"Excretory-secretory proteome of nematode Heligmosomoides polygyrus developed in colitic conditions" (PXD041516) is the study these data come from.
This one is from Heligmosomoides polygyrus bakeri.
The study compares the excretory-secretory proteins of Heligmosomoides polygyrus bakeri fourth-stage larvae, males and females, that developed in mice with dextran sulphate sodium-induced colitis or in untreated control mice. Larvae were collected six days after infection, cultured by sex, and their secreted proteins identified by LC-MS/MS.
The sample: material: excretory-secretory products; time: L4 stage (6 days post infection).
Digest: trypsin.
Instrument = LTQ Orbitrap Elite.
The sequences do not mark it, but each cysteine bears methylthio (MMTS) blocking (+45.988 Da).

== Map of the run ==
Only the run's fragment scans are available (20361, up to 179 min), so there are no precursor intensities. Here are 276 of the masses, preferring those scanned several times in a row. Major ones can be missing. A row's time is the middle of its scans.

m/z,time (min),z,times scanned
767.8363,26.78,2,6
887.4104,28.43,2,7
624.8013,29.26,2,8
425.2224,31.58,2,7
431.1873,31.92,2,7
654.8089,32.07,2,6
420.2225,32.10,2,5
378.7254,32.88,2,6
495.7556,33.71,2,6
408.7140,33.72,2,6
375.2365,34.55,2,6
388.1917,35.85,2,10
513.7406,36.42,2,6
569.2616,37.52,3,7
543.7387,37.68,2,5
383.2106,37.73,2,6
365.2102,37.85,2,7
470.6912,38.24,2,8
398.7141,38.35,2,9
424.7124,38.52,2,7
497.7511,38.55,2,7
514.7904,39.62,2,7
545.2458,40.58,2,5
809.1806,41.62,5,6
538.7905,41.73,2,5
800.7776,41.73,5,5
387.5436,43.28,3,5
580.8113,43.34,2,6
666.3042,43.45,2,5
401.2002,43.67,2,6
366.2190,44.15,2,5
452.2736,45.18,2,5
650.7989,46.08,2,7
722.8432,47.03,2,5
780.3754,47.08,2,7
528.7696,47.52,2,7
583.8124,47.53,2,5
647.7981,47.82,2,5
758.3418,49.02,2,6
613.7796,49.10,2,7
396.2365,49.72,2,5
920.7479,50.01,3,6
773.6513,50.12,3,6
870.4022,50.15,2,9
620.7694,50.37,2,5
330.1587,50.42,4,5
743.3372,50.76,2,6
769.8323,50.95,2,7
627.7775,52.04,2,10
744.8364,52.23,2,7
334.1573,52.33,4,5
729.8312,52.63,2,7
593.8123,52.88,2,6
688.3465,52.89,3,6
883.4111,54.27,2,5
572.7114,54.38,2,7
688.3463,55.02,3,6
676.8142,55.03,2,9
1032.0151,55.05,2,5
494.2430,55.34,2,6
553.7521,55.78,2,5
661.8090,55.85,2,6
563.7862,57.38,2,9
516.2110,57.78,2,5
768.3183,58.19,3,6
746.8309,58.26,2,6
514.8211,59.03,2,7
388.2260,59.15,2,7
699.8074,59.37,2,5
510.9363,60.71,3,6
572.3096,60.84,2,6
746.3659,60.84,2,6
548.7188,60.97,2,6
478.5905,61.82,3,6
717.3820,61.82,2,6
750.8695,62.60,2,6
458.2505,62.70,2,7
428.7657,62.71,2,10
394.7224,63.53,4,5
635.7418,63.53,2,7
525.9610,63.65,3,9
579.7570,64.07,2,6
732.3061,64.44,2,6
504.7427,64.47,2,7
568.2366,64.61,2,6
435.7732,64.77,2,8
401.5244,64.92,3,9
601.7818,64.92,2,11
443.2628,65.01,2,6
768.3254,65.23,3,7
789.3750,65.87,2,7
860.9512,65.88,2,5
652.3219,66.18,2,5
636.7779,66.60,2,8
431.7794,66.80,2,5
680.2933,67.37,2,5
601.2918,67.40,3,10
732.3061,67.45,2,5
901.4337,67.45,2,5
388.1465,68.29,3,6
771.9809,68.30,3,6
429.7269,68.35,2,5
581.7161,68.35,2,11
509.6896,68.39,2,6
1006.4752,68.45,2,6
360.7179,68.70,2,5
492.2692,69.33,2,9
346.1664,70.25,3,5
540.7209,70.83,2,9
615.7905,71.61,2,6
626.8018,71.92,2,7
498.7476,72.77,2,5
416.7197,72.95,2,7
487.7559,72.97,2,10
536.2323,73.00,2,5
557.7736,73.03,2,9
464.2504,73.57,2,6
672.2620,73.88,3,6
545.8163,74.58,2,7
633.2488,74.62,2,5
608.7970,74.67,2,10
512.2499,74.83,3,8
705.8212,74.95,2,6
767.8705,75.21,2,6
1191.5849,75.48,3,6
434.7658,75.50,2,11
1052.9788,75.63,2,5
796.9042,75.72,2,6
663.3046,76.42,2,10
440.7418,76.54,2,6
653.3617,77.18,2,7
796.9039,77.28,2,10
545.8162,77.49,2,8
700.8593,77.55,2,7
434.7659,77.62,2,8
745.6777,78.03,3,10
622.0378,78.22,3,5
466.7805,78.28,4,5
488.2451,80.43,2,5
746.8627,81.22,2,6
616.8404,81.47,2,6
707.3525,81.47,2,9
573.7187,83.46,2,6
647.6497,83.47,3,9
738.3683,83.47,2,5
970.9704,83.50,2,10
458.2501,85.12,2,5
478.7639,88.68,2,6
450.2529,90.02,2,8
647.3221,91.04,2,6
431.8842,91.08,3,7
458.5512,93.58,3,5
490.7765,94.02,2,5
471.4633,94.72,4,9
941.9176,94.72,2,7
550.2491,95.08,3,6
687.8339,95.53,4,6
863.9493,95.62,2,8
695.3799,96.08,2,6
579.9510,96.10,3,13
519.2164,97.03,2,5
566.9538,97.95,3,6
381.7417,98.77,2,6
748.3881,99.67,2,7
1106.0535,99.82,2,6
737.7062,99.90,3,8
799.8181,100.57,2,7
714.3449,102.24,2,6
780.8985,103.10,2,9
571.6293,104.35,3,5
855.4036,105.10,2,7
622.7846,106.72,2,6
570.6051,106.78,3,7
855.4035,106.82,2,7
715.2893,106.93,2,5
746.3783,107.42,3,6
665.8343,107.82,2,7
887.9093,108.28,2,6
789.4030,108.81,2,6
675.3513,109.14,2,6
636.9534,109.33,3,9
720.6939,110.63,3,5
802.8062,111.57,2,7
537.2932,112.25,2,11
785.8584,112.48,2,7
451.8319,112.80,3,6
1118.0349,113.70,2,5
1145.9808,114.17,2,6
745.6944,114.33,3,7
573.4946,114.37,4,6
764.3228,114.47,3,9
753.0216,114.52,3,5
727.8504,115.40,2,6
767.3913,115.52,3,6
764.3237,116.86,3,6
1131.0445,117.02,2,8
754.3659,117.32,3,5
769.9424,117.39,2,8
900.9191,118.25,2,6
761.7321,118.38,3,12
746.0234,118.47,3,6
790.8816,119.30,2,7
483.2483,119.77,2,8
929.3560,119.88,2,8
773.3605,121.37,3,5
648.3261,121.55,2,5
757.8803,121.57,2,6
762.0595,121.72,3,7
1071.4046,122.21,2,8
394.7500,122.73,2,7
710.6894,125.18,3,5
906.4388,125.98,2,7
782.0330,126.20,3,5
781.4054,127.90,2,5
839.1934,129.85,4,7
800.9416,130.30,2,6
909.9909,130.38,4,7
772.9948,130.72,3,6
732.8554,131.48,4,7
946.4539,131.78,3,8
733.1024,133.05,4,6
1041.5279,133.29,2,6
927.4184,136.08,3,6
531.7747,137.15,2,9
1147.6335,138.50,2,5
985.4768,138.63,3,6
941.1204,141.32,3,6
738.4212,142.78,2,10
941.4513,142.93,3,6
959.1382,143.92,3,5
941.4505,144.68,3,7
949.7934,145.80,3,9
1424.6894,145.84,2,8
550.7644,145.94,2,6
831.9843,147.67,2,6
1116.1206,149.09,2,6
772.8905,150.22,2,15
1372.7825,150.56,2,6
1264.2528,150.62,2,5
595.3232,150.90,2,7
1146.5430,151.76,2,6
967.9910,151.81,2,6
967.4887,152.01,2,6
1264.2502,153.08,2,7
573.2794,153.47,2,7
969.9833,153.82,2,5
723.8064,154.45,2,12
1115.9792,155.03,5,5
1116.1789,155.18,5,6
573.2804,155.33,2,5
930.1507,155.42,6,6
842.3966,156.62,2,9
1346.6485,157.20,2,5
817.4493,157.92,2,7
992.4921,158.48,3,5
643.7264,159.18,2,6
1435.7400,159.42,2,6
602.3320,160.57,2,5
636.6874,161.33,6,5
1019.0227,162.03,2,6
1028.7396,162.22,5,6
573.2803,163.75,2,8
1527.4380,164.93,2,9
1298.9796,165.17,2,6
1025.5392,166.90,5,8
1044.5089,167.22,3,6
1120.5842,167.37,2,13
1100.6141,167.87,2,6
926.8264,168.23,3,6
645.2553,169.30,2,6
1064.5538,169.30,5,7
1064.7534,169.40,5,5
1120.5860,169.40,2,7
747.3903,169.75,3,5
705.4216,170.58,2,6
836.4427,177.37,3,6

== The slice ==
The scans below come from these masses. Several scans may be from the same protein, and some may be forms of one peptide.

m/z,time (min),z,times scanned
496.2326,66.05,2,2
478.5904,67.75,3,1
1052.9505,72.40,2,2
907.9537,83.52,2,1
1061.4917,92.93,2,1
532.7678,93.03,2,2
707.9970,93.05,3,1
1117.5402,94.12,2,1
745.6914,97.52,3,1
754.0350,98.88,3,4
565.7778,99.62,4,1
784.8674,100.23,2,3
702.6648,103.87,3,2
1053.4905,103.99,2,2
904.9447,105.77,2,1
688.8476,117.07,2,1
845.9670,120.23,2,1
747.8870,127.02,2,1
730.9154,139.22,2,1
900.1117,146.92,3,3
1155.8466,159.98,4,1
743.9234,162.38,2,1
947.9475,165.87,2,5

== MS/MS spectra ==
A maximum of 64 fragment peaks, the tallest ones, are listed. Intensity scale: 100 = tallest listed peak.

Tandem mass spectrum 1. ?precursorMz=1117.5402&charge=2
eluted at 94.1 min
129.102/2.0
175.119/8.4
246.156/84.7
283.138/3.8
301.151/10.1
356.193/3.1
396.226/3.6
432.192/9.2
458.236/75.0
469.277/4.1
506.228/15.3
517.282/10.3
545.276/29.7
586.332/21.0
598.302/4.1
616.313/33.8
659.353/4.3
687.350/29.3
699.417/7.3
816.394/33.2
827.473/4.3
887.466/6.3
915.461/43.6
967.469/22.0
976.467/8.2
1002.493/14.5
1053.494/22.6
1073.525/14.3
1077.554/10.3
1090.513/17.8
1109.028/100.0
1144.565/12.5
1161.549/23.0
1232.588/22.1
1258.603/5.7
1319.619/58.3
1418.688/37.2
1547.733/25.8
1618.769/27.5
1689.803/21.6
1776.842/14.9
Peptide: KGDMLAAEVSAANCQLKPDAR
Conf.: 99%
From: Cysteine protease inhibitor (CPI, L0HAX6)
Annotated peaks: 175.119 (y1); 246.156 (y2); 283.138 (b3-H2O); 301.151 (b3); 432.192 (b4); 458.236 (y4); 517.282 (a5); 545.276 (b5); 586.332 (y5); 598.302 (b6-H2O); 616.313 (b6); 659.353 (a7); 687.350 (b7); 699.417 (y6); 816.394 (b8); 827.473 (y7); 887.466 (a9); 915.461 (b9); 967.469 (y18++); 976.467 (y8); 1002.493 (b10); 1053.494 (y20++); 1073.525 (b11); 1090.513 (y9); 1109.028 (p-NH3++); 1144.565 (b12); 1161.549 (y10); 1232.588 (y11); 1258.603 (b13); 1319.619 (y12); 1418.688 (y13); 1547.733 (y14); 1618.769 (y15); 1689.803 (y16); 1776.842 (b17)

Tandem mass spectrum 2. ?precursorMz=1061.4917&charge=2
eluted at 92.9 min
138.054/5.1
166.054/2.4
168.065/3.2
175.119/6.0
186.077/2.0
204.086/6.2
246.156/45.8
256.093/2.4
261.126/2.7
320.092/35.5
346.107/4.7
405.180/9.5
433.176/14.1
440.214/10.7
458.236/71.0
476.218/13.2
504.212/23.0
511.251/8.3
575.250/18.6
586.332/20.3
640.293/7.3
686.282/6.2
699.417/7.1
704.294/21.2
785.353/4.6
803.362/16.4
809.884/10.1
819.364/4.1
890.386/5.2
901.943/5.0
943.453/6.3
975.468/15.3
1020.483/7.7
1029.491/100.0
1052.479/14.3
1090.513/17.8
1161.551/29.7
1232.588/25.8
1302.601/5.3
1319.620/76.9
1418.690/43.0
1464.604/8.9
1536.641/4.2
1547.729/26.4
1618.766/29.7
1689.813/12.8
Relative to scan 1, this peptide measures about 112.10 Da lighter. Recurring here: that scan's y9, y10, y11, y12, y13, y14, y15 and y16. Shifted by that mass: scan 1's b4 to 320.092 (b3 here), b5 to 433.176 (b4 here), b6 to 504.212 (b5 here), b7 to 575.250 (b6 here), b8 to 704.294 (b7 here).
Peptide: GDM[Oxidation]LAAEVSAANCQLKPDAR
Conf.: 99%
From: Cysteine protease inhibitor (CPI, L0HAX6)
Annotated peaks: 175.119 (y1); 246.156 (y2); 256.093 (b3-CH4SO); 261.126 (int M[Oxidation]L); 320.092 (b3); 405.180 (a4); 433.176 (b4); 440.214 (b5-CH4SO); 458.236 (y4); 476.218 (a5); 504.212 (b5); 511.251 (b6-CH4SO); 575.250 (b6); 586.332 (y5); 640.293 (b7-CH4SO); 686.282 (b7-H2O); 699.417 (y6); 704.294 (b7); 785.353 (b8-H2O); 803.362 (b8); 809.884 (y15++); 890.386 (b9); 901.943 (y17++); 975.468 (y18++); 1029.491 (p-CH4SO++); 1052.479 (p-H2O++); 1090.513 (y9); 1161.551 (y10); 1232.588 (y11); 1302.601 (y12-NH3); 1319.620 (y12); 1418.690 (y13); 1536.641 (b15); 1547.729 (y14); 1618.766 (y15); 1689.813 (y16)

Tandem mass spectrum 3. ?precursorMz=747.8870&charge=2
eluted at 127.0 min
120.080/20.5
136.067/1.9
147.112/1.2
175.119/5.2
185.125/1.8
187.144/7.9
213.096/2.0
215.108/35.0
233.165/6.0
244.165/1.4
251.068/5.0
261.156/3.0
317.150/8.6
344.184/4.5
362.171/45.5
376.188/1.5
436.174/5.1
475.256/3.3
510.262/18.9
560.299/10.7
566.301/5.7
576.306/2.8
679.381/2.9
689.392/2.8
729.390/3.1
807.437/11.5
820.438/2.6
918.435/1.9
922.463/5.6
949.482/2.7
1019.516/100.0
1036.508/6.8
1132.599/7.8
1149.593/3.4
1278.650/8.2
Peptide: DVFLPDGALLYDR isolated at M+1
Conf.: 99%
From: PAZ domain-containing protein (HPBE_LOCUS14784, A0A183G0Y0)
Annotated peaks: 120.080 (imm(F)); 175.119 (y1); 362.171 (b3); 475.256 (b4); 510.262 (y9++); 679.381 (y5); 807.437 (y7); 922.463 (y8); 1019.516 (y9); 1132.599 (y10)

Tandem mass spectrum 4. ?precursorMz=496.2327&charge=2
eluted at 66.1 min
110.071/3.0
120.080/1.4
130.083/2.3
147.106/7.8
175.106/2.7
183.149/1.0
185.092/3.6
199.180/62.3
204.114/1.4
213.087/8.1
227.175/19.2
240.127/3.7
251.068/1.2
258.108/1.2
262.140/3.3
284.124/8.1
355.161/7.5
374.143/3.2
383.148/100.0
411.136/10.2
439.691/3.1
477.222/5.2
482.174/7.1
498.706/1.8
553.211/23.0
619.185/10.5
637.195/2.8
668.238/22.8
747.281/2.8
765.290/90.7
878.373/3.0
Peptide: LIPEDAGCK
Conf.: 70%
Lower-ranked matches: anything else (prob. 30%)
From: protein kinase C (HPBE_LOCUS12887, A0A183FWP8), if the peptide is right
Annotated peaks: 199.180 (a2); 227.175 (b2); 374.143 (y7-H2O++); 383.148 (y7++); 439.691 (y8++); 619.185 (int PEDAGC); 668.238 (y6); 747.281 (y7-H2O); 765.290 (y7); 878.373 (y8)

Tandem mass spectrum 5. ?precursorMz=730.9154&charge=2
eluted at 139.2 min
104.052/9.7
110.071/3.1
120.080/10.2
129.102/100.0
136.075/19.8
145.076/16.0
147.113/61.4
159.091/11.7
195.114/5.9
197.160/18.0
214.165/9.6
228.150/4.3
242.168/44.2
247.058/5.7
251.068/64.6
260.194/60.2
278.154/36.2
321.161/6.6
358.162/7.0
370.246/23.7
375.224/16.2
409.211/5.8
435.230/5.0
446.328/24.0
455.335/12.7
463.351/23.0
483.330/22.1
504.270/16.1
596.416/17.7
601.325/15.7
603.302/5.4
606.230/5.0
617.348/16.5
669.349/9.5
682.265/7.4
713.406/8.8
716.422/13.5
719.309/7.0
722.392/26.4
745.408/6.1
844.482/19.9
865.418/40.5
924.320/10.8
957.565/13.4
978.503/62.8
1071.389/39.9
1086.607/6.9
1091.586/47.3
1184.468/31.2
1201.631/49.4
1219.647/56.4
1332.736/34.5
Peptide: KLQIICVIEDLK
Conf.: 99%
From: Elongation factor 1-beta (HPBE_LOCUS12981, A0A183FWW6)
Annotated peaks: 129.102 (y1-H2O); 147.113 (y1); 260.194 (y2); 358.162 (int IED); 370.246 (b3); 375.224 (y3); 455.335 (a4); 483.330 (b4); 504.270 (y4); 596.416 (b5); 601.325 (b10++); 617.348 (y5); 716.422 (y6); 722.392 (p-NH3++); 745.408 (b6); 844.482 (b7); 865.418 (y7); 957.565 (b8); 978.503 (y8); 1086.607 (b9); 1091.586 (y9); 1201.631 (b10); 1219.647 (y10); 1332.736 (y11)

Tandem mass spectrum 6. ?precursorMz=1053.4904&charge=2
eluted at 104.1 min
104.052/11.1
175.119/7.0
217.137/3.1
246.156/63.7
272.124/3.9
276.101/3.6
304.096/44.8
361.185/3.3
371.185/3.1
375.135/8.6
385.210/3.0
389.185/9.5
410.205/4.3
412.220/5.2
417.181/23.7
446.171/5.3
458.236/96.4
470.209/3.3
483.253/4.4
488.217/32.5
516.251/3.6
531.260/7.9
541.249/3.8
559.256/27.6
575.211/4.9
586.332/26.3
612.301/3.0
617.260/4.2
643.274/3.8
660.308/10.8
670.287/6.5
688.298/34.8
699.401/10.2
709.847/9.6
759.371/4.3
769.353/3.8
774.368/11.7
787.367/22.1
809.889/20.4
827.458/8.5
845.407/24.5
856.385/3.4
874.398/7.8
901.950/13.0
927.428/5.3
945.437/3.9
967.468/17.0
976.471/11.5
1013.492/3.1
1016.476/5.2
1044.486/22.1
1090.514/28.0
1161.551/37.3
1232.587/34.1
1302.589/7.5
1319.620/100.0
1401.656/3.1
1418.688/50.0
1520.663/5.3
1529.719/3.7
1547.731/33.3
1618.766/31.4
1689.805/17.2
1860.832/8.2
Relative to scan 2, this peptide measures about 16.00 Da lighter. The peaks in common include scan 2's y11, y12, y13, y14, y15, y15++, y16 and y17++. Moved by the same mass: that scan's b3 to 304.096, b4 to 417.181, b5 to 488.217, b6 to 559.256, b7 to 688.298.
Peptide: GDMLAAEVSAANCQLKPDAR
Conf.: 99%
From: Cysteine protease inhibitor (CPI, L0HAX6)
Annotated peaks: 104.052 (imm(M)); 175.119 (y1); 246.156 (y2); 272.124 (int AAE); 276.101 (a3); 304.096 (b3); 361.185 (y3); 385.210 (int LAAE); 389.185 (a4); 412.220 (int KPDA); 417.181 (b4); 458.236 (y4); 470.209 (b5-H2O); 488.217 (b5); 531.260 (a6); 541.249 (b6-H2O); 559.256 (b6); 586.332 (y5); 660.308 (y12++); 670.287 (b7-H2O); 688.298 (b7); 709.847 (y13++); 759.371 (a8); 769.353 (b8-H2O); 774.368 (y14++); 787.367 (b8); 809.889 (y15++); 845.407 (y16++); 856.385 (b9-H2O); 874.398 (b9); 901.950 (y17++); 927.428 (b10-H2O); 945.437 (b10); 967.468 (y18++); 976.471 (y8); 1016.476 (b11); 1044.486 (p-H2O++); 1090.514 (y9); 1161.551 (y10); 1232.587 (y11); 1302.589 (y12-NH3); 1319.620 (y12); 1401.656 (y13-NH3); 1418.688 (y13); 1520.663 (b15); 1529.719 (y14-H2O); 1547.731 (y14); 1618.766 (y15); 1689.805 (y16); 1860.832 (b18)

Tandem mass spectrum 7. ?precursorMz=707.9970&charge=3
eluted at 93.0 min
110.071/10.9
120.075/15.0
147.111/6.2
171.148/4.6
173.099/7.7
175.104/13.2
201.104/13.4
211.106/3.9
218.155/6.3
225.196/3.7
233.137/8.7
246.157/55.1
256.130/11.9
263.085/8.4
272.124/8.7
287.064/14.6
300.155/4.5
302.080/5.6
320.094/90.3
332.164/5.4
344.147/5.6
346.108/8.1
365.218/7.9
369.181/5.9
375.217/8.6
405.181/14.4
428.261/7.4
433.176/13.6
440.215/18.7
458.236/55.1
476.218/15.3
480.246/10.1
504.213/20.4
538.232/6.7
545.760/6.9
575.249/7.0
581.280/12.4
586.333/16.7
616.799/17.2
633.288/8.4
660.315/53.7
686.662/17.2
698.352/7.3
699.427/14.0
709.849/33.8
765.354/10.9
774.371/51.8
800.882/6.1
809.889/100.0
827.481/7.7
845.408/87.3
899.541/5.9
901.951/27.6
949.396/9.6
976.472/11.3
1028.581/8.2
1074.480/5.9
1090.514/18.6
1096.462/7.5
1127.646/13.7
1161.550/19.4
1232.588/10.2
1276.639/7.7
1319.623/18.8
The same neutral mass as scan 2, at another charge and at about the same time. The peaks in common include that scan's y4, y5, y9, y10, y11, y12, y15++ and y17++.
Peptide: GDM[Oxidation]LAAEVSAANCQLKPDAR
Conf.: 99%
From: Cysteine protease inhibitor (CPI, L0HAX6)
Annotated peaks: 246.157 (y2); 272.124 (int AAE); 300.155 (int AEV); 302.080 (b3-H2O); 320.094 (b3); 332.164 (int M[Oxidation]LA); 369.181 (b4-CH4SO); 405.181 (a4); 433.176 (b4); 440.215 (b5-CH4SO); 458.236 (y4); 476.218 (a5); 504.213 (b5); 545.760 (y9++); 575.249 (b6); 581.280 (y10++); 586.333 (y5); 616.799 (y11++); 660.315 (y12++); 686.662 (p-CH4SO+++); 709.849 (y13++); 774.371 (y14++); 800.882 (y15-H2O++); 809.889 (y15++); 827.481 (y7); 845.408 (y16++); 901.951 (y17++); 976.472 (y8); 1090.514 (y9); 1161.550 (y10); 1232.588 (y11); 1319.623 (y12)

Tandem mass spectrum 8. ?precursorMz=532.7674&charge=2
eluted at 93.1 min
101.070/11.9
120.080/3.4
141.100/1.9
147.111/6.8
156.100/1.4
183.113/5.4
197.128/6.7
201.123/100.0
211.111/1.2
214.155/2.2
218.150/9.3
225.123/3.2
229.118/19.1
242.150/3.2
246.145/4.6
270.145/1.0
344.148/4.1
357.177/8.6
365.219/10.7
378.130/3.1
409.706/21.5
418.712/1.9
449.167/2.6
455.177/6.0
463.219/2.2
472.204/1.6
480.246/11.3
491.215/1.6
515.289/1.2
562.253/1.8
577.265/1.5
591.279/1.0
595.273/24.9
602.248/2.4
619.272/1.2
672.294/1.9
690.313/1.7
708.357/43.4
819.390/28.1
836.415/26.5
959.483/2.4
Peptide: DLQLDDFAK
Conf.: 99%
From: Ldh_1_C domain-containing protein (A0A183G8Q9)
Annotated peaks: 101.070 (imm(Q)); 120.080 (imm(F)); 147.111 (y1); 201.123 (a2); 214.155 (int LQ-CO); 218.150 (y2); 229.118 (b2); 242.150 (int LQ); 344.148 (int LDD); 357.177 (b3); 365.219 (y3); 378.130 (int DDF); 409.706 (y7-H2O++); 418.712 (y7++); 449.167 (int DDFA); 463.219 (y4-NH3); 472.204 (int QLDD); 480.246 (y4); 491.215 (int LDDF); 577.265 (y5-H2O); 595.273 (y5); 708.357 (y6); 819.390 (y7-NH3); 836.415 (y7)

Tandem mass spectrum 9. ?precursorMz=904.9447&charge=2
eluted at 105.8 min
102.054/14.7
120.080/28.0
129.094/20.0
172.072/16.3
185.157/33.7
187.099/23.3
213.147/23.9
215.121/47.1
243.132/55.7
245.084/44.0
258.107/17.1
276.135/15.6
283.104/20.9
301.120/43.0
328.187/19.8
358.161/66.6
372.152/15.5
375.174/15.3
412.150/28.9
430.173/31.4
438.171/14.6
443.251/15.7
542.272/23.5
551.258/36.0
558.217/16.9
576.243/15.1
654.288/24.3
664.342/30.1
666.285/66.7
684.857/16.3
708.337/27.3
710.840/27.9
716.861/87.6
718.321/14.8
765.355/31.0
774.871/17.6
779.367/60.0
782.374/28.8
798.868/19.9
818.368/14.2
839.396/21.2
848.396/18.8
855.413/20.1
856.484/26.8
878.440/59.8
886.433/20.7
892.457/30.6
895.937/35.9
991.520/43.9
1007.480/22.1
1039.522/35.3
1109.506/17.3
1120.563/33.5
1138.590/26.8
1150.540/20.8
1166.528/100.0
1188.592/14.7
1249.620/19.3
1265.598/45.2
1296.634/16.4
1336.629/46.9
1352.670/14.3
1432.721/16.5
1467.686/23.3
Peptide: LEDIAVGGMNVADFNNK isolated at M+2
Conf.: 99%
From: UDP-glucose:glycoprotein glucosyltransferase (HPBE_LOCUS11772, A0A3P7YNE8)
Annotated peaks: 102.054 (imm(E)); 120.080 (imm(F)); 243.132 (b2); 358.161 (b3); 708.337 (y6); 886.433 (b9); 1109.506 (y10); 1166.528 (y11); 1265.598 (y12); 1336.629 (y13)

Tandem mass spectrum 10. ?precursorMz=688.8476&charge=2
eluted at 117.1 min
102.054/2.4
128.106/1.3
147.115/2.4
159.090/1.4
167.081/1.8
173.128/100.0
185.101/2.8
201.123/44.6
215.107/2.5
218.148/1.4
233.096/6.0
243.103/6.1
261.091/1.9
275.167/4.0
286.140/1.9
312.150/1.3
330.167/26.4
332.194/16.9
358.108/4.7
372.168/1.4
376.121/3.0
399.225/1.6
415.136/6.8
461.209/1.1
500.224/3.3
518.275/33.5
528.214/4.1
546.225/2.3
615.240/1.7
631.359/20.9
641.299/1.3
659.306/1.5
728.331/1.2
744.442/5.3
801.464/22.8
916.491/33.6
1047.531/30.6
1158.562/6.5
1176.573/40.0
Peptide: SIEMDGLIWGGAK
Conf.: 99%
From: Elongation factor 1-beta (HPBE_LOCUS12981, A0A183FWW6)
Annotated peaks: 102.054 (imm(E)); 147.115 (y1); 159.090 (imm(W)); 173.128 (a2); 201.123 (b2); 218.148 (y2); 233.096 (int EM-CO); 261.091 (int EM); 286.140 (int DGL); 330.167 (b3); 332.194 (y4); 358.108 (int EMD-H2O); 372.168 (int WGGA); 376.121 (int EMD); 399.225 (int DGLI); 461.209 (b4); 518.275 (y5); 615.240 (b6-H2O); 631.359 (y6); 728.331 (b7-H2O); 744.442 (y7); 801.464 (y8); 916.491 (y9); 1047.531 (y10); 1158.562 (y11-H2O); 1176.573 (y11)

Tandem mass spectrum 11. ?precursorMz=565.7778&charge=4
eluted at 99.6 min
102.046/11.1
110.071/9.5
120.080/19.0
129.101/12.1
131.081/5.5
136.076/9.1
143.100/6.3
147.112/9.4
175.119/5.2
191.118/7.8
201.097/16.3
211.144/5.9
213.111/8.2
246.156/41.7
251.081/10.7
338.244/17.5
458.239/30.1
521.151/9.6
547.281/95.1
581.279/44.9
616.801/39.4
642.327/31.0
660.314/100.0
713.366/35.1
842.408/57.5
Peptide: not identified

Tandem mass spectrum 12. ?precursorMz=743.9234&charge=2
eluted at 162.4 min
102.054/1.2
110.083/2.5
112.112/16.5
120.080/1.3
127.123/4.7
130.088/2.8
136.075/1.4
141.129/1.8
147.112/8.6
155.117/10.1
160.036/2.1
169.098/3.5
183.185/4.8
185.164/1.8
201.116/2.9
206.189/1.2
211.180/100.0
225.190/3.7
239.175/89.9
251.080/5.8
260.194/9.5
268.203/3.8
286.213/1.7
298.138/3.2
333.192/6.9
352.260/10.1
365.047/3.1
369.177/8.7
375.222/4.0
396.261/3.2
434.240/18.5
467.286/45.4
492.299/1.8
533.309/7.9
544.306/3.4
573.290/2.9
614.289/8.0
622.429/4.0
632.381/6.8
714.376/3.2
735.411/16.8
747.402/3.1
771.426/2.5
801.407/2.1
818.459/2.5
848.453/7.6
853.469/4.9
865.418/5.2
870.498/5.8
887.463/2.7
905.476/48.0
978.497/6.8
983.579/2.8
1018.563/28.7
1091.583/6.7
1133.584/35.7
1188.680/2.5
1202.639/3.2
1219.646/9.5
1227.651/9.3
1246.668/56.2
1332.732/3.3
Compared with scan 5, the neutral mass is about 26.02 Da heavier. The peaks in common include that scan's y1, y2, y3, y7, y8, y9, y10 and y11. Moved by the same mass: that scan's b3 to 396.261, b5 to 622.429, b6 to 771.426, b7 to 870.498, b8 to 983.579.
Peptide: [Delta:H(2)C(2)]-KLQIICVIEDLK
Conf.: 90%
From: Elongation factor 1-beta (HPBE_LOCUS12981, A0A183FWW6)
Annotated peaks: 102.054 (imm(E)); 127.123 (a1); 130.088 (y1-NH3); 147.112 (y1); 155.117 (b1); 260.194 (y2); 268.203 (b2); 375.222 (y3); 396.261 (b3); 492.299 (b8++); 622.429 (b5); 735.411 (p-NH3++); 771.426 (b6); 853.469 (b7-NH3); 865.418 (y7); 870.498 (b7); 978.497 (y8); 983.579 (b8); 1091.583 (y9); 1219.646 (y10); 1227.651 (b10); 1332.732 (y11)

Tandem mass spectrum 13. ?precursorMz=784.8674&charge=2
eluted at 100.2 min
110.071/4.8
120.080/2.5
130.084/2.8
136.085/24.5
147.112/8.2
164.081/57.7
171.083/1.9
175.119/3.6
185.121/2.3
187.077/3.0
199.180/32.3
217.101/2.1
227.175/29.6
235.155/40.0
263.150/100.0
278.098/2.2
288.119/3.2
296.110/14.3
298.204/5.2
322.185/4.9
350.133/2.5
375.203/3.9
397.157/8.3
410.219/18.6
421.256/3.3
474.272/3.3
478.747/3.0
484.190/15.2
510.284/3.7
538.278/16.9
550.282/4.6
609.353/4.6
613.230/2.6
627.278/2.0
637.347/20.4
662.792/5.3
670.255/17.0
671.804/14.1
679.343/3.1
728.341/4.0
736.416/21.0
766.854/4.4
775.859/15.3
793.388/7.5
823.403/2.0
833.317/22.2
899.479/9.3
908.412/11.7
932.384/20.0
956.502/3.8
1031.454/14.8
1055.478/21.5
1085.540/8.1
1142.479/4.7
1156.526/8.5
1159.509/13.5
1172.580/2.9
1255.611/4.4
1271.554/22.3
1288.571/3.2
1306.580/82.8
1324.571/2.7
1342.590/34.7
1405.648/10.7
Peptide: [Delta:H(2)C(2)]-HVFQVVYGESTCK
Conf.: 85%
Lower-ranked matches: anything else (prob. 15%)
From: Cysteine protease inhibitor (CPI, L0HAX6)
Annotated peaks: 110.071 (imm(H)); 120.080 (imm(F)); 130.084 (y1-NH3); 136.085 (a1); 147.112 (y1); 164.081 (b1); 235.155 (a2); 263.150 (b2); 278.098 (y2-H2O); 296.110 (y2); 350.133 (int YGE); 375.203 (int VFQ); 397.157 (y3); 410.219 (b3); 474.272 (int VFQV); 484.190 (y4); 510.284 (a4); 538.278 (b4); 609.353 (a5); 613.230 (y5); 637.347 (b5); 670.255 (y6); 736.416 (b6); 775.859 (p-H2O++); 833.317 (y7); 899.479 (b7); 932.384 (y8); 956.502 (b8); 1031.454 (y9); 1085.540 (b9); 1142.479 (y10-NH3); 1159.509 (y10); 1172.580 (b10); 1255.611 (b11-H2O); 1288.571 (y11-H2O); 1306.580 (y11); 1405.648 (y12)

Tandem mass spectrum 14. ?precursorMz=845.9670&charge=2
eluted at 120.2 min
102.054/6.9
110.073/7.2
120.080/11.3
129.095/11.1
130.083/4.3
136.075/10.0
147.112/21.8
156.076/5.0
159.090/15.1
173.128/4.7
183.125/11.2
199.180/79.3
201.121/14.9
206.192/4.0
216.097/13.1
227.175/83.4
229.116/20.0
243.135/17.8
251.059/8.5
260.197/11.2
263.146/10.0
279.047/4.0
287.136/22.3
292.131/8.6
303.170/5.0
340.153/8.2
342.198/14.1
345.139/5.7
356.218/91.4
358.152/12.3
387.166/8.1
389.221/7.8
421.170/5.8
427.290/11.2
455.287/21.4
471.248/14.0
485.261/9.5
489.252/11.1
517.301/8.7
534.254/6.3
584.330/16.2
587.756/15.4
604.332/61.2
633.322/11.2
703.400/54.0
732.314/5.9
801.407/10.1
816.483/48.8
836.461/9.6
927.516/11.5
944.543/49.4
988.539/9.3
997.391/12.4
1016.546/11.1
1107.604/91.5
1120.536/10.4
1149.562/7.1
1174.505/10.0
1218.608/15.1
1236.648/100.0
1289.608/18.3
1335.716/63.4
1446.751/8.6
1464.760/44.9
Peptide: LLEVEYQIVSQEIK
Conf.: 99%
From: PAZ domain-containing protein (HPBE_LOCUS14784, A0A183G0Y0)
Annotated peaks: 102.054 (imm(E)); 136.075 (imm(Y)); 147.112 (y1); 199.180 (a2); 216.097 (int SQ); 227.175 (b2); 229.116 (int EV); 243.135 (int LE); 260.197 (y2); 292.131 (int YQ); 345.139 (int SQE); 356.218 (b3); 421.170 (int EYQ); 427.290 (a4); 455.287 (b4); 471.248 (int LEVE); 517.301 (y4); 534.254 (int EYQI); 584.330 (b5); 604.332 (y5); 703.400 (y6); 816.483 (y7); 927.516 (y8-NH3); 944.543 (y8); 988.539 (b8); 1107.604 (y9); 1236.648 (y10); 1335.716 (y11); 1446.751 (y12-H2O); 1464.760 (y12)

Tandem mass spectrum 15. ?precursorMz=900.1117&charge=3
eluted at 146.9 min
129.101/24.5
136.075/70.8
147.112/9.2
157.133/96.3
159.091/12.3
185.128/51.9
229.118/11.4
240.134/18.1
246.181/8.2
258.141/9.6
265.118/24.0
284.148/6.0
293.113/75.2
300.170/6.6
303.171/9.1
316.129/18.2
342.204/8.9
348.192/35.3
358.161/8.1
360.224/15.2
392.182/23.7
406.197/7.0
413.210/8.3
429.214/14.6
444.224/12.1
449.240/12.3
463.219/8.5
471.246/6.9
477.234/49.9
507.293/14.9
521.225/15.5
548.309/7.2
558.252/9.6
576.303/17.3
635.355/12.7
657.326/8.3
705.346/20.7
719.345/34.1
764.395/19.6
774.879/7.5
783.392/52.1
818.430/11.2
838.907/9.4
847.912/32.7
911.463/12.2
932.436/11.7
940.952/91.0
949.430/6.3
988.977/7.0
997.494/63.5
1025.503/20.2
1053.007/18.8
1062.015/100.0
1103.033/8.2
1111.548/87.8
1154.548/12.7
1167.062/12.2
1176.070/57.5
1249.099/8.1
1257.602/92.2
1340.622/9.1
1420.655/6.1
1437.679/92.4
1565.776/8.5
Peptide: AIYEVELWEKPWENFEQFNVK
Conf.: 99%
From: Cysteine protease inhibitor (CPI, L0HAX6)
Annotated peaks: 129.101 (y1-H2O); 136.075 (imm(Y)); 147.112 (y1); 157.133 (a2); 159.091 (imm(W)); 185.128 (b2); 229.118 (int EV); 246.181 (y2); 265.118 (int YE-CO); 293.113 (int YE); 300.170 (int LW); 316.129 (int WE); 342.204 (int VEL); 348.192 (b3); 358.161 (int EVE); 360.224 (y3); 392.182 (int YEV); 406.197 (int IYE); 429.214 (int ELW); 444.224 (int WEK); 449.240 (a4); 471.246 (int EVEL); 477.234 (b4); 507.293 (y4); 521.225 (int YEVE); 548.309 (a5); 558.252 (int ELWE); 576.303 (b5); 635.355 (y5); 705.346 (b6); 719.345 (y11++); 764.395 (y6); 774.879 (y12-NH3++); 783.392 (y12++); 818.430 (b7); 838.907 (y13-H2O++); 847.912 (y13++); 911.463 (y7); 932.436 (y14-NH3++); 940.952 (y14++); 988.977 (y15-NH3++); 997.494 (y15++); 1025.503 (y8); 1053.007 (y16-H2O++); 1062.015 (y16++); 1103.033 (y17-NH3++); 1111.548 (y17++); 1154.548 (y9); 1167.062 (y18-H2O++); 1176.070 (y18++); 1249.099 (y19-NH3++); 1257.602 (y19++); 1340.622 (y10); 1420.655 (y11-NH3); 1437.679 (y11); 1565.776 (y12)

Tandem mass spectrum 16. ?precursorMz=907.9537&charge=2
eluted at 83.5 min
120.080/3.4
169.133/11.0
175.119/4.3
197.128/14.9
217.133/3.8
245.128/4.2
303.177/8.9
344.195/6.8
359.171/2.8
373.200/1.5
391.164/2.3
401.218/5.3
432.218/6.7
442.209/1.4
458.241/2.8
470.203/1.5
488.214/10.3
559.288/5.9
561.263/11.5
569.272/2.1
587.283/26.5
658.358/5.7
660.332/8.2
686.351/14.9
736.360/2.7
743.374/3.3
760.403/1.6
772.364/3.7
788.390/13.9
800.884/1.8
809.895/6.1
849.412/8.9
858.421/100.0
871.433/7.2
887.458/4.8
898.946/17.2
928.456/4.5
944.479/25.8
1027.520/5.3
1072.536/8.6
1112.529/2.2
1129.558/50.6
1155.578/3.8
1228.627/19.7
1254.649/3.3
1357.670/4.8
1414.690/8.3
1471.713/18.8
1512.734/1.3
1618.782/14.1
Peptide: VPFGGEVGQGVQVEEQR
Conf.: 99%
From: Reverse transcriptase domain-containing protein (HPBE_LOCUS8611, A0A183FMI4)
Annotated peaks: 120.080 (imm(F)); 169.133 (a2); 175.119 (y1); 197.128 (b2); 217.133 (int PF-CO); 245.128 (int PF); 303.177 (y2); 344.195 (b3); 359.171 (int PFGG); 391.164 (int FGGE); 401.218 (b4); 432.218 (y3); 458.241 (b5); 488.214 (int PFGGE); 559.288 (a6); 561.263 (y4); 569.272 (b6-H2O); 587.283 (b6); 658.358 (a7); 660.332 (y5); 686.351 (b7); 736.360 (y14++); 743.374 (b8); 788.390 (y6); 800.884 (y15-H2O++); 809.895 (y15++); 849.412 (y16-H2O++); 858.421 (y16++); 871.433 (b9); 887.458 (y7); 898.946 (p-H2O++); 928.456 (b10); 944.479 (y8); 1027.520 (b11); 1072.536 (y9); 1112.529 (y10-NH3); 1129.558 (y10); 1155.578 (b12); 1228.627 (y11); 1254.649 (b13); 1357.670 (y12); 1414.690 (y13); 1471.713 (y14); 1512.734 (b15); 1618.782 (y15)

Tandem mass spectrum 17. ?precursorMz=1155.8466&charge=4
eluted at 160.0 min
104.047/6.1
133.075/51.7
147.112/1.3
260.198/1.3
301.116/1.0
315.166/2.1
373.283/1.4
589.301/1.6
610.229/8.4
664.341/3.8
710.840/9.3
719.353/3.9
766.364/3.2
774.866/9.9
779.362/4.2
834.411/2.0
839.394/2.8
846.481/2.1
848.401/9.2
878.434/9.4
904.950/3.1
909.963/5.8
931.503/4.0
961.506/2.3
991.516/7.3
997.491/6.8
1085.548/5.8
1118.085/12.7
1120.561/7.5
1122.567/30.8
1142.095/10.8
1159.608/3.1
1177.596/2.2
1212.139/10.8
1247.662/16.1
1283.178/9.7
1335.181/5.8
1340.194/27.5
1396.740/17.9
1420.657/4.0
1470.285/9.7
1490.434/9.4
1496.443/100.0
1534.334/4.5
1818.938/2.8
Peptide: no confident match

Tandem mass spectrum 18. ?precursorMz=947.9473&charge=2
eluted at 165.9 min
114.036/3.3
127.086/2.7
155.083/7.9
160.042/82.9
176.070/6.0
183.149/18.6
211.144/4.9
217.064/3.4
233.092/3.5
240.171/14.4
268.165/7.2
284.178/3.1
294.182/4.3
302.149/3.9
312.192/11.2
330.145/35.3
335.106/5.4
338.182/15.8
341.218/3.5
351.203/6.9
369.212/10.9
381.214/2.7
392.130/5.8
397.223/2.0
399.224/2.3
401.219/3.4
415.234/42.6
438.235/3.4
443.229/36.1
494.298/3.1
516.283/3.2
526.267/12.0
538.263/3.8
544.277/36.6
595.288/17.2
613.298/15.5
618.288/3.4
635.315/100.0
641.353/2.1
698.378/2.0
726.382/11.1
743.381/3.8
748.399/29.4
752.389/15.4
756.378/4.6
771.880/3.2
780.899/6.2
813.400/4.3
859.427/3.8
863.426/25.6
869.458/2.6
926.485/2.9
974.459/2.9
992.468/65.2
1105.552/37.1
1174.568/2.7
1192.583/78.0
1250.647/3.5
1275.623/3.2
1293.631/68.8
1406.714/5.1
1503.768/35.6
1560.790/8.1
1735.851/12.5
Peptide: no peptide assigned

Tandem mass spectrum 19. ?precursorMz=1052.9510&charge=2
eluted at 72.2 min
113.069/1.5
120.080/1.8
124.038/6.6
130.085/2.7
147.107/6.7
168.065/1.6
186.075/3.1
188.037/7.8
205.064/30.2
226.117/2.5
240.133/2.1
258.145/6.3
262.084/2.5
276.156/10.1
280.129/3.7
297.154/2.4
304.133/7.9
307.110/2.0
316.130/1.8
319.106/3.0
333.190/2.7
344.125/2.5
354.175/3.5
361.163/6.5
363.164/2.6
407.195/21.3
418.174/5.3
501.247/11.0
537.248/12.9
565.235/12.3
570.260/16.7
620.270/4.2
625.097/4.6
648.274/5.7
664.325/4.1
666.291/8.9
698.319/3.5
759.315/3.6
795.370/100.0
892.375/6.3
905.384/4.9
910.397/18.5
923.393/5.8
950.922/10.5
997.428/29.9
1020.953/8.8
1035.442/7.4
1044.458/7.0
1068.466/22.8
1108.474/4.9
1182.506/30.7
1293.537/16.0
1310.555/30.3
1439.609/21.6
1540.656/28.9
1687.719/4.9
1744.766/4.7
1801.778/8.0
Peptide: GM[Oxidation]VGGFTEQNASDPQYMEK
Conf.: 99%
From: Cysteine protease inhibitor (CPI, L0HAX6)
Annotated peaks: 120.080 (imm(F)); 130.085 (y1-NH3); 205.064 (b2); 226.117 (int PQ); 240.133 (b3-CH4SO); 258.145 (y2-H2O); 276.156 (y2); 297.154 (b4-CH4SO); 304.133 (b3); 354.175 (b5-CH4SO); 363.164 (int GGFT); 407.195 (y3); 418.174 (b5); 501.247 (b6-CH4SO); 570.260 (y4); 648.274 (b7-H2O); 666.291 (b7); 698.319 (y5); 795.370 (y6); 905.384 (b9-H2O); 910.397 (y7); 923.393 (b9); 950.922 (y17++); 997.428 (y8); 1020.953 (p-CH4SO++); 1068.466 (y9); 1108.474 (b11); 1182.506 (y10); 1293.537 (y11-NH3); 1439.609 (y12); 1540.656 (y13); 1687.719 (y14); 1801.778 (y16)

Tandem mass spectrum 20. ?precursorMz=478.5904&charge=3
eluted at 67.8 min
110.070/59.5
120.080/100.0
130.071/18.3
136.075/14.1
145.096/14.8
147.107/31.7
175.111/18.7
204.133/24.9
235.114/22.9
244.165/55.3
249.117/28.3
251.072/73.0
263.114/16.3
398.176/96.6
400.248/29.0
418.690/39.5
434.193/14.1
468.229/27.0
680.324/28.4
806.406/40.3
Peptide: unknown

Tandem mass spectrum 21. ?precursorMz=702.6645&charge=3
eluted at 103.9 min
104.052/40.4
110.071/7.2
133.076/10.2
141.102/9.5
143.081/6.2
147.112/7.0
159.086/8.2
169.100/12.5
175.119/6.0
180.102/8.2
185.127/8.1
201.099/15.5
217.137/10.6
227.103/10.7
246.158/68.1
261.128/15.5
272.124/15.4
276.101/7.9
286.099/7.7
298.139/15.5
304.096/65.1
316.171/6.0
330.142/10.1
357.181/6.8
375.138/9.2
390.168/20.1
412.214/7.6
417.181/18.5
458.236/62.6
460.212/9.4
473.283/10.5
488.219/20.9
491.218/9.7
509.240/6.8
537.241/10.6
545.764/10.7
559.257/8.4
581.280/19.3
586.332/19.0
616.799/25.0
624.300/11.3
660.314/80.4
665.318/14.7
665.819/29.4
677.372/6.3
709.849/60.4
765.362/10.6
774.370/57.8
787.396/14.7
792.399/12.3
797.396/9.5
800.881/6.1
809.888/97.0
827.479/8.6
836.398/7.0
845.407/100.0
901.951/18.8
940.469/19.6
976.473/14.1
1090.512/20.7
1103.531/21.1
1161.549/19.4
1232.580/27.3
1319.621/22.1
Same neutral mass as scan 6, in a different charge state and at about the same time. The peaks in common include scan 6's y11, y12, y12++, y13++, y14++, y15++, y16++ and y17++.
Peptide: GDMLAAEVSAANCQLKPDAR
Conf.: 99%
From: Cysteine protease inhibitor (CPI, L0HAX6)
Annotated peaks: 104.052 (imm(M)); 143.081 (int AA); 175.119 (y1); 185.127 (int LA); 246.158 (y2); 272.124 (int AAE); 276.101 (a3); 304.096 (b3); 316.171 (int MLA); 417.181 (b4); 458.236 (y4); 488.219 (b5); 545.764 (y9++); 559.257 (b6); 581.280 (y10++); 586.332 (y5); 616.799 (y11++); 660.314 (y12++); 709.849 (y13++); 765.362 (y14-H2O++); 774.370 (y14++); 800.881 (y15-H2O++); 809.888 (y15++); 827.479 (y7); 836.398 (y16-H2O++); 845.407 (y16++); 901.951 (y17++); 976.473 (y8); 1090.512 (y9); 1161.549 (y10); 1232.580 (y11); 1319.621 (y12)

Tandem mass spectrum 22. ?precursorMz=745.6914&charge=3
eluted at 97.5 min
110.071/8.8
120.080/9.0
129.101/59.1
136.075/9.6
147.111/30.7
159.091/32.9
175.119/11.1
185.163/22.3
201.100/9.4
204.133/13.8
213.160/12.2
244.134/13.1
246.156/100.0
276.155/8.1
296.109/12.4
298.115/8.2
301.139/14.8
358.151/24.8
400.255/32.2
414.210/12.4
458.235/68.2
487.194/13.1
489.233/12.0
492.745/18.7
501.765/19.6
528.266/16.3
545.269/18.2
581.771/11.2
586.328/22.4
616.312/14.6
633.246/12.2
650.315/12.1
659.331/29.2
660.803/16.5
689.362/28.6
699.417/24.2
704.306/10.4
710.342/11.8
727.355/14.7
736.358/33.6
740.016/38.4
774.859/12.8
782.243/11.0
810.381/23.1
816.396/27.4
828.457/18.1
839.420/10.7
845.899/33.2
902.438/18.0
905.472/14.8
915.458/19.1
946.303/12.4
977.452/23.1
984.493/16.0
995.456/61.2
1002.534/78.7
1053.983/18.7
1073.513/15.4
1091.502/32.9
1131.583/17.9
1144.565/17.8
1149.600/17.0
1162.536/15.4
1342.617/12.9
Compared with scan 1, this peptide measures about 0.99 Da heavier. Recurring here: that scan's b8, b9, b12, y1, y2, y4, y5 and y6. Moved by the same mass, divided by the ion's charge: that scan's y7 to 828.457, y8 to 977.452, y9 to 1091.502, y10 to 1162.536, y20++ to 1053.983.
Peptide: KGDMLAAEVSAANCQ[Deamidated]LKPDAR
Conf.: 99%
From: Cysteine protease inhibitor (CPI, L0HAX6)
Annotated peaks: 175.119 (y1); 246.156 (y2); 458.235 (y4); 489.233 (y8++); 492.745 (b10-H2O++); 528.266 (b11-H2O++); 545.269 (b5); 581.771 (y10++); 586.328 (y5); 616.312 (b6); 660.803 (y12++); 699.417 (y6); 704.306 (b14++); 710.342 (y13++); 740.016 (p-NH3+++); 774.859 (y14++); 810.381 (y15++); 816.396 (b8); 828.457 (y7); 845.899 (y16++); 902.438 (y17++); 915.458 (b9); 977.452 (y8); 984.493 (b10-H2O); 995.456 (b19++); 1053.983 (y20++); 1091.502 (y9); 1144.565 (b12); 1162.536 (y10)

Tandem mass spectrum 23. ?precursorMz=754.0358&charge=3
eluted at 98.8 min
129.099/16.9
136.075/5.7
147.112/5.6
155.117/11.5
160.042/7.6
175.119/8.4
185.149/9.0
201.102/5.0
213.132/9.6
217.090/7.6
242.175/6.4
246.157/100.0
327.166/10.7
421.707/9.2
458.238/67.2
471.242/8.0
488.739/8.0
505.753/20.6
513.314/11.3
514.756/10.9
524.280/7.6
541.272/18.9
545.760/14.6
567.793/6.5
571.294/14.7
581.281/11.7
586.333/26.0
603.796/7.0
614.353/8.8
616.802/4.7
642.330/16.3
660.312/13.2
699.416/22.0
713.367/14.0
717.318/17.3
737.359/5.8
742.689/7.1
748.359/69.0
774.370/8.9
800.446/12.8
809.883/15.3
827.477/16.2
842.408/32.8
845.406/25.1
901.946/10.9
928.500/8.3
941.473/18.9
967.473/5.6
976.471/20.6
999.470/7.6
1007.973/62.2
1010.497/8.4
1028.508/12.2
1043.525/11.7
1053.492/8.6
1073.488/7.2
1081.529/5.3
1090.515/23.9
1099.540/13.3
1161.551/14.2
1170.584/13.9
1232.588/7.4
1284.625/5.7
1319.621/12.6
Relative to scan 1, this peptide measures about 26.02 Da heavier. Shared peaks include that scan's y7, y8, y9, y10, y11, y12, y18++ and y20++. Moved by the same mass: that scan's b3 to 327.166, b5 to 571.294, b6 to 642.330, b7 to 713.367, b8 to 842.408.
Peptide: [Delta:H(2)C(2)]-KGDMLAAEVSAANCQLKPDAR
Conf.: 85%
Lower-ranked matches: anything else (prob. 15%)
From: Cysteine protease inhibitor (CPI, L0HAX6)
Annotated peaks: 155.117 (b1); 175.119 (y1); 246.157 (y2); 327.166 (b3); 421.707 (b8++); 458.238 (y4); 471.242 (b9++); 488.739 (y8++); 505.753 (b10-H2O++); 514.756 (b10++); 541.272 (b11-H2O++); 545.760 (y9++); 571.294 (b5); 581.281 (y10++); 586.333 (y5); 616.802 (y11++); 642.330 (b6); 660.312 (y12++); 699.416 (y6); 713.367 (b7); 717.318 (b14++); 748.359 (p-NH3+++); 774.370 (y14++); 809.883 (y15++); 827.477 (y7); 842.408 (b8); 845.406 (y16++); 941.473 (b9); 967.473 (y18++); 976.471 (y8); 999.470 (b19-NH3++); 1007.973 (b19++); 1010.497 (b10-H2O); 1028.508 (b10); 1053.492 (y20++); 1073.488 (y9-NH3); 1081.529 (b11-H2O); 1090.515 (y9); 1099.540 (b11); 1161.551 (y10); 1170.584 (b12); 1232.588 (y11); 1284.625 (b13); 1319.621 (y12)

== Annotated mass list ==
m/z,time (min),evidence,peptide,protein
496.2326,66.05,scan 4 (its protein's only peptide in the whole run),LIPEDAGCK (uncertain),"protein kinase C (A0A183FWP8), if the peptide is right (rests on one peptide)"
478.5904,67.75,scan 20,unknown,-
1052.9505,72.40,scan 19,GM[Oxidation]VGGFTEQNASDPQYMEK,CPI
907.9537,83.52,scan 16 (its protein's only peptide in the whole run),VPFGGEVGQGVQVEEQR,Reverse transcriptase domain-containing protein (A0A183FMI4) (rests on one peptide)
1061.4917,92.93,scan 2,GDM[Oxidation]LAAEVSAANCQLKPDAR,CPI
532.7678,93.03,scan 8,DLQLDDFAK,Ldh_1_C domain-containing protein (A0A183G8Q9)
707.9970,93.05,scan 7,GDM[Oxidation]LAAEVSAANCQLKPDAR,CPI
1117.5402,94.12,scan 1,KGDMLAAEVSAANCQLKPDAR,CPI
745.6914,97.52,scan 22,KGDMLAAEVSAANCQ[Deamidated]LKPDAR,CPI
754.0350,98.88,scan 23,[Delta:H(2)C(2)]-KGDMLAAEVSAANCQLKPDAR,CPI
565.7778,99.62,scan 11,unknown,-
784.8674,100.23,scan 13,[Delta:H(2)C(2)]-HVFQVVYGESTCK,CPI
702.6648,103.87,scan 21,GDMLAAEVSAANCQLKPDAR,CPI
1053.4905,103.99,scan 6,GDMLAAEVSAANCQLKPDAR,CPI
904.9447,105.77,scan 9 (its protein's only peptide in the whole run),LEDIAVGGMNVADFNNK isolated at M+2,UDP-glucose:glycoprotein glucosyltransferase (A0A3P7YNE8) (rests on one peptide)
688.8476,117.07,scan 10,SIEMDGLIWGGAK,Elongation factor 1-beta (A0A183FWW6)
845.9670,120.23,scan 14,LLEVEYQIVSQEIK,PAZ domain-containing protein (A0A183G0Y0)
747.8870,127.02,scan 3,DVFLPDGALLYDR isolated at M+1,PAZ domain-containing protein (A0A183G0Y0)
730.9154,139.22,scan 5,KLQIICVIEDLK,Elongation factor 1-beta (A0A183FWW6)
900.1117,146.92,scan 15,AIYEVELWEKPWENFEQFNVK,CPI
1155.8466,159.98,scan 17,unknown,-
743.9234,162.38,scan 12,[Delta:H(2)C(2)]-KLQIICVIEDLK,Elongation factor 1-beta (A0A183FWW6)
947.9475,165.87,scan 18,unknown,-

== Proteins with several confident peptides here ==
- Scans 1, 2, 6, 7, 13, 15, 19, 21, 22 and 23: 5 peptides of Cysteine protease inhibitor (CPI, L0HAX6). These scans cover residues 21-39, 77-110 and 112-132 of its 143 residues.
- Scans 3 and 14: 2 peptides of PAZ domain-containing protein (HPBE_LOCUS14784, A0A183G0Y0). These scans cover residues 124-136 and 598-611 of its 935 residues.
- Scans 5, 10 and 12: 2 peptides of Elongation factor 1-beta (HPBE_LOCUS12981, A0A183FWW6). These scans cover residues 132-144 and 154-165 of its 194 residues.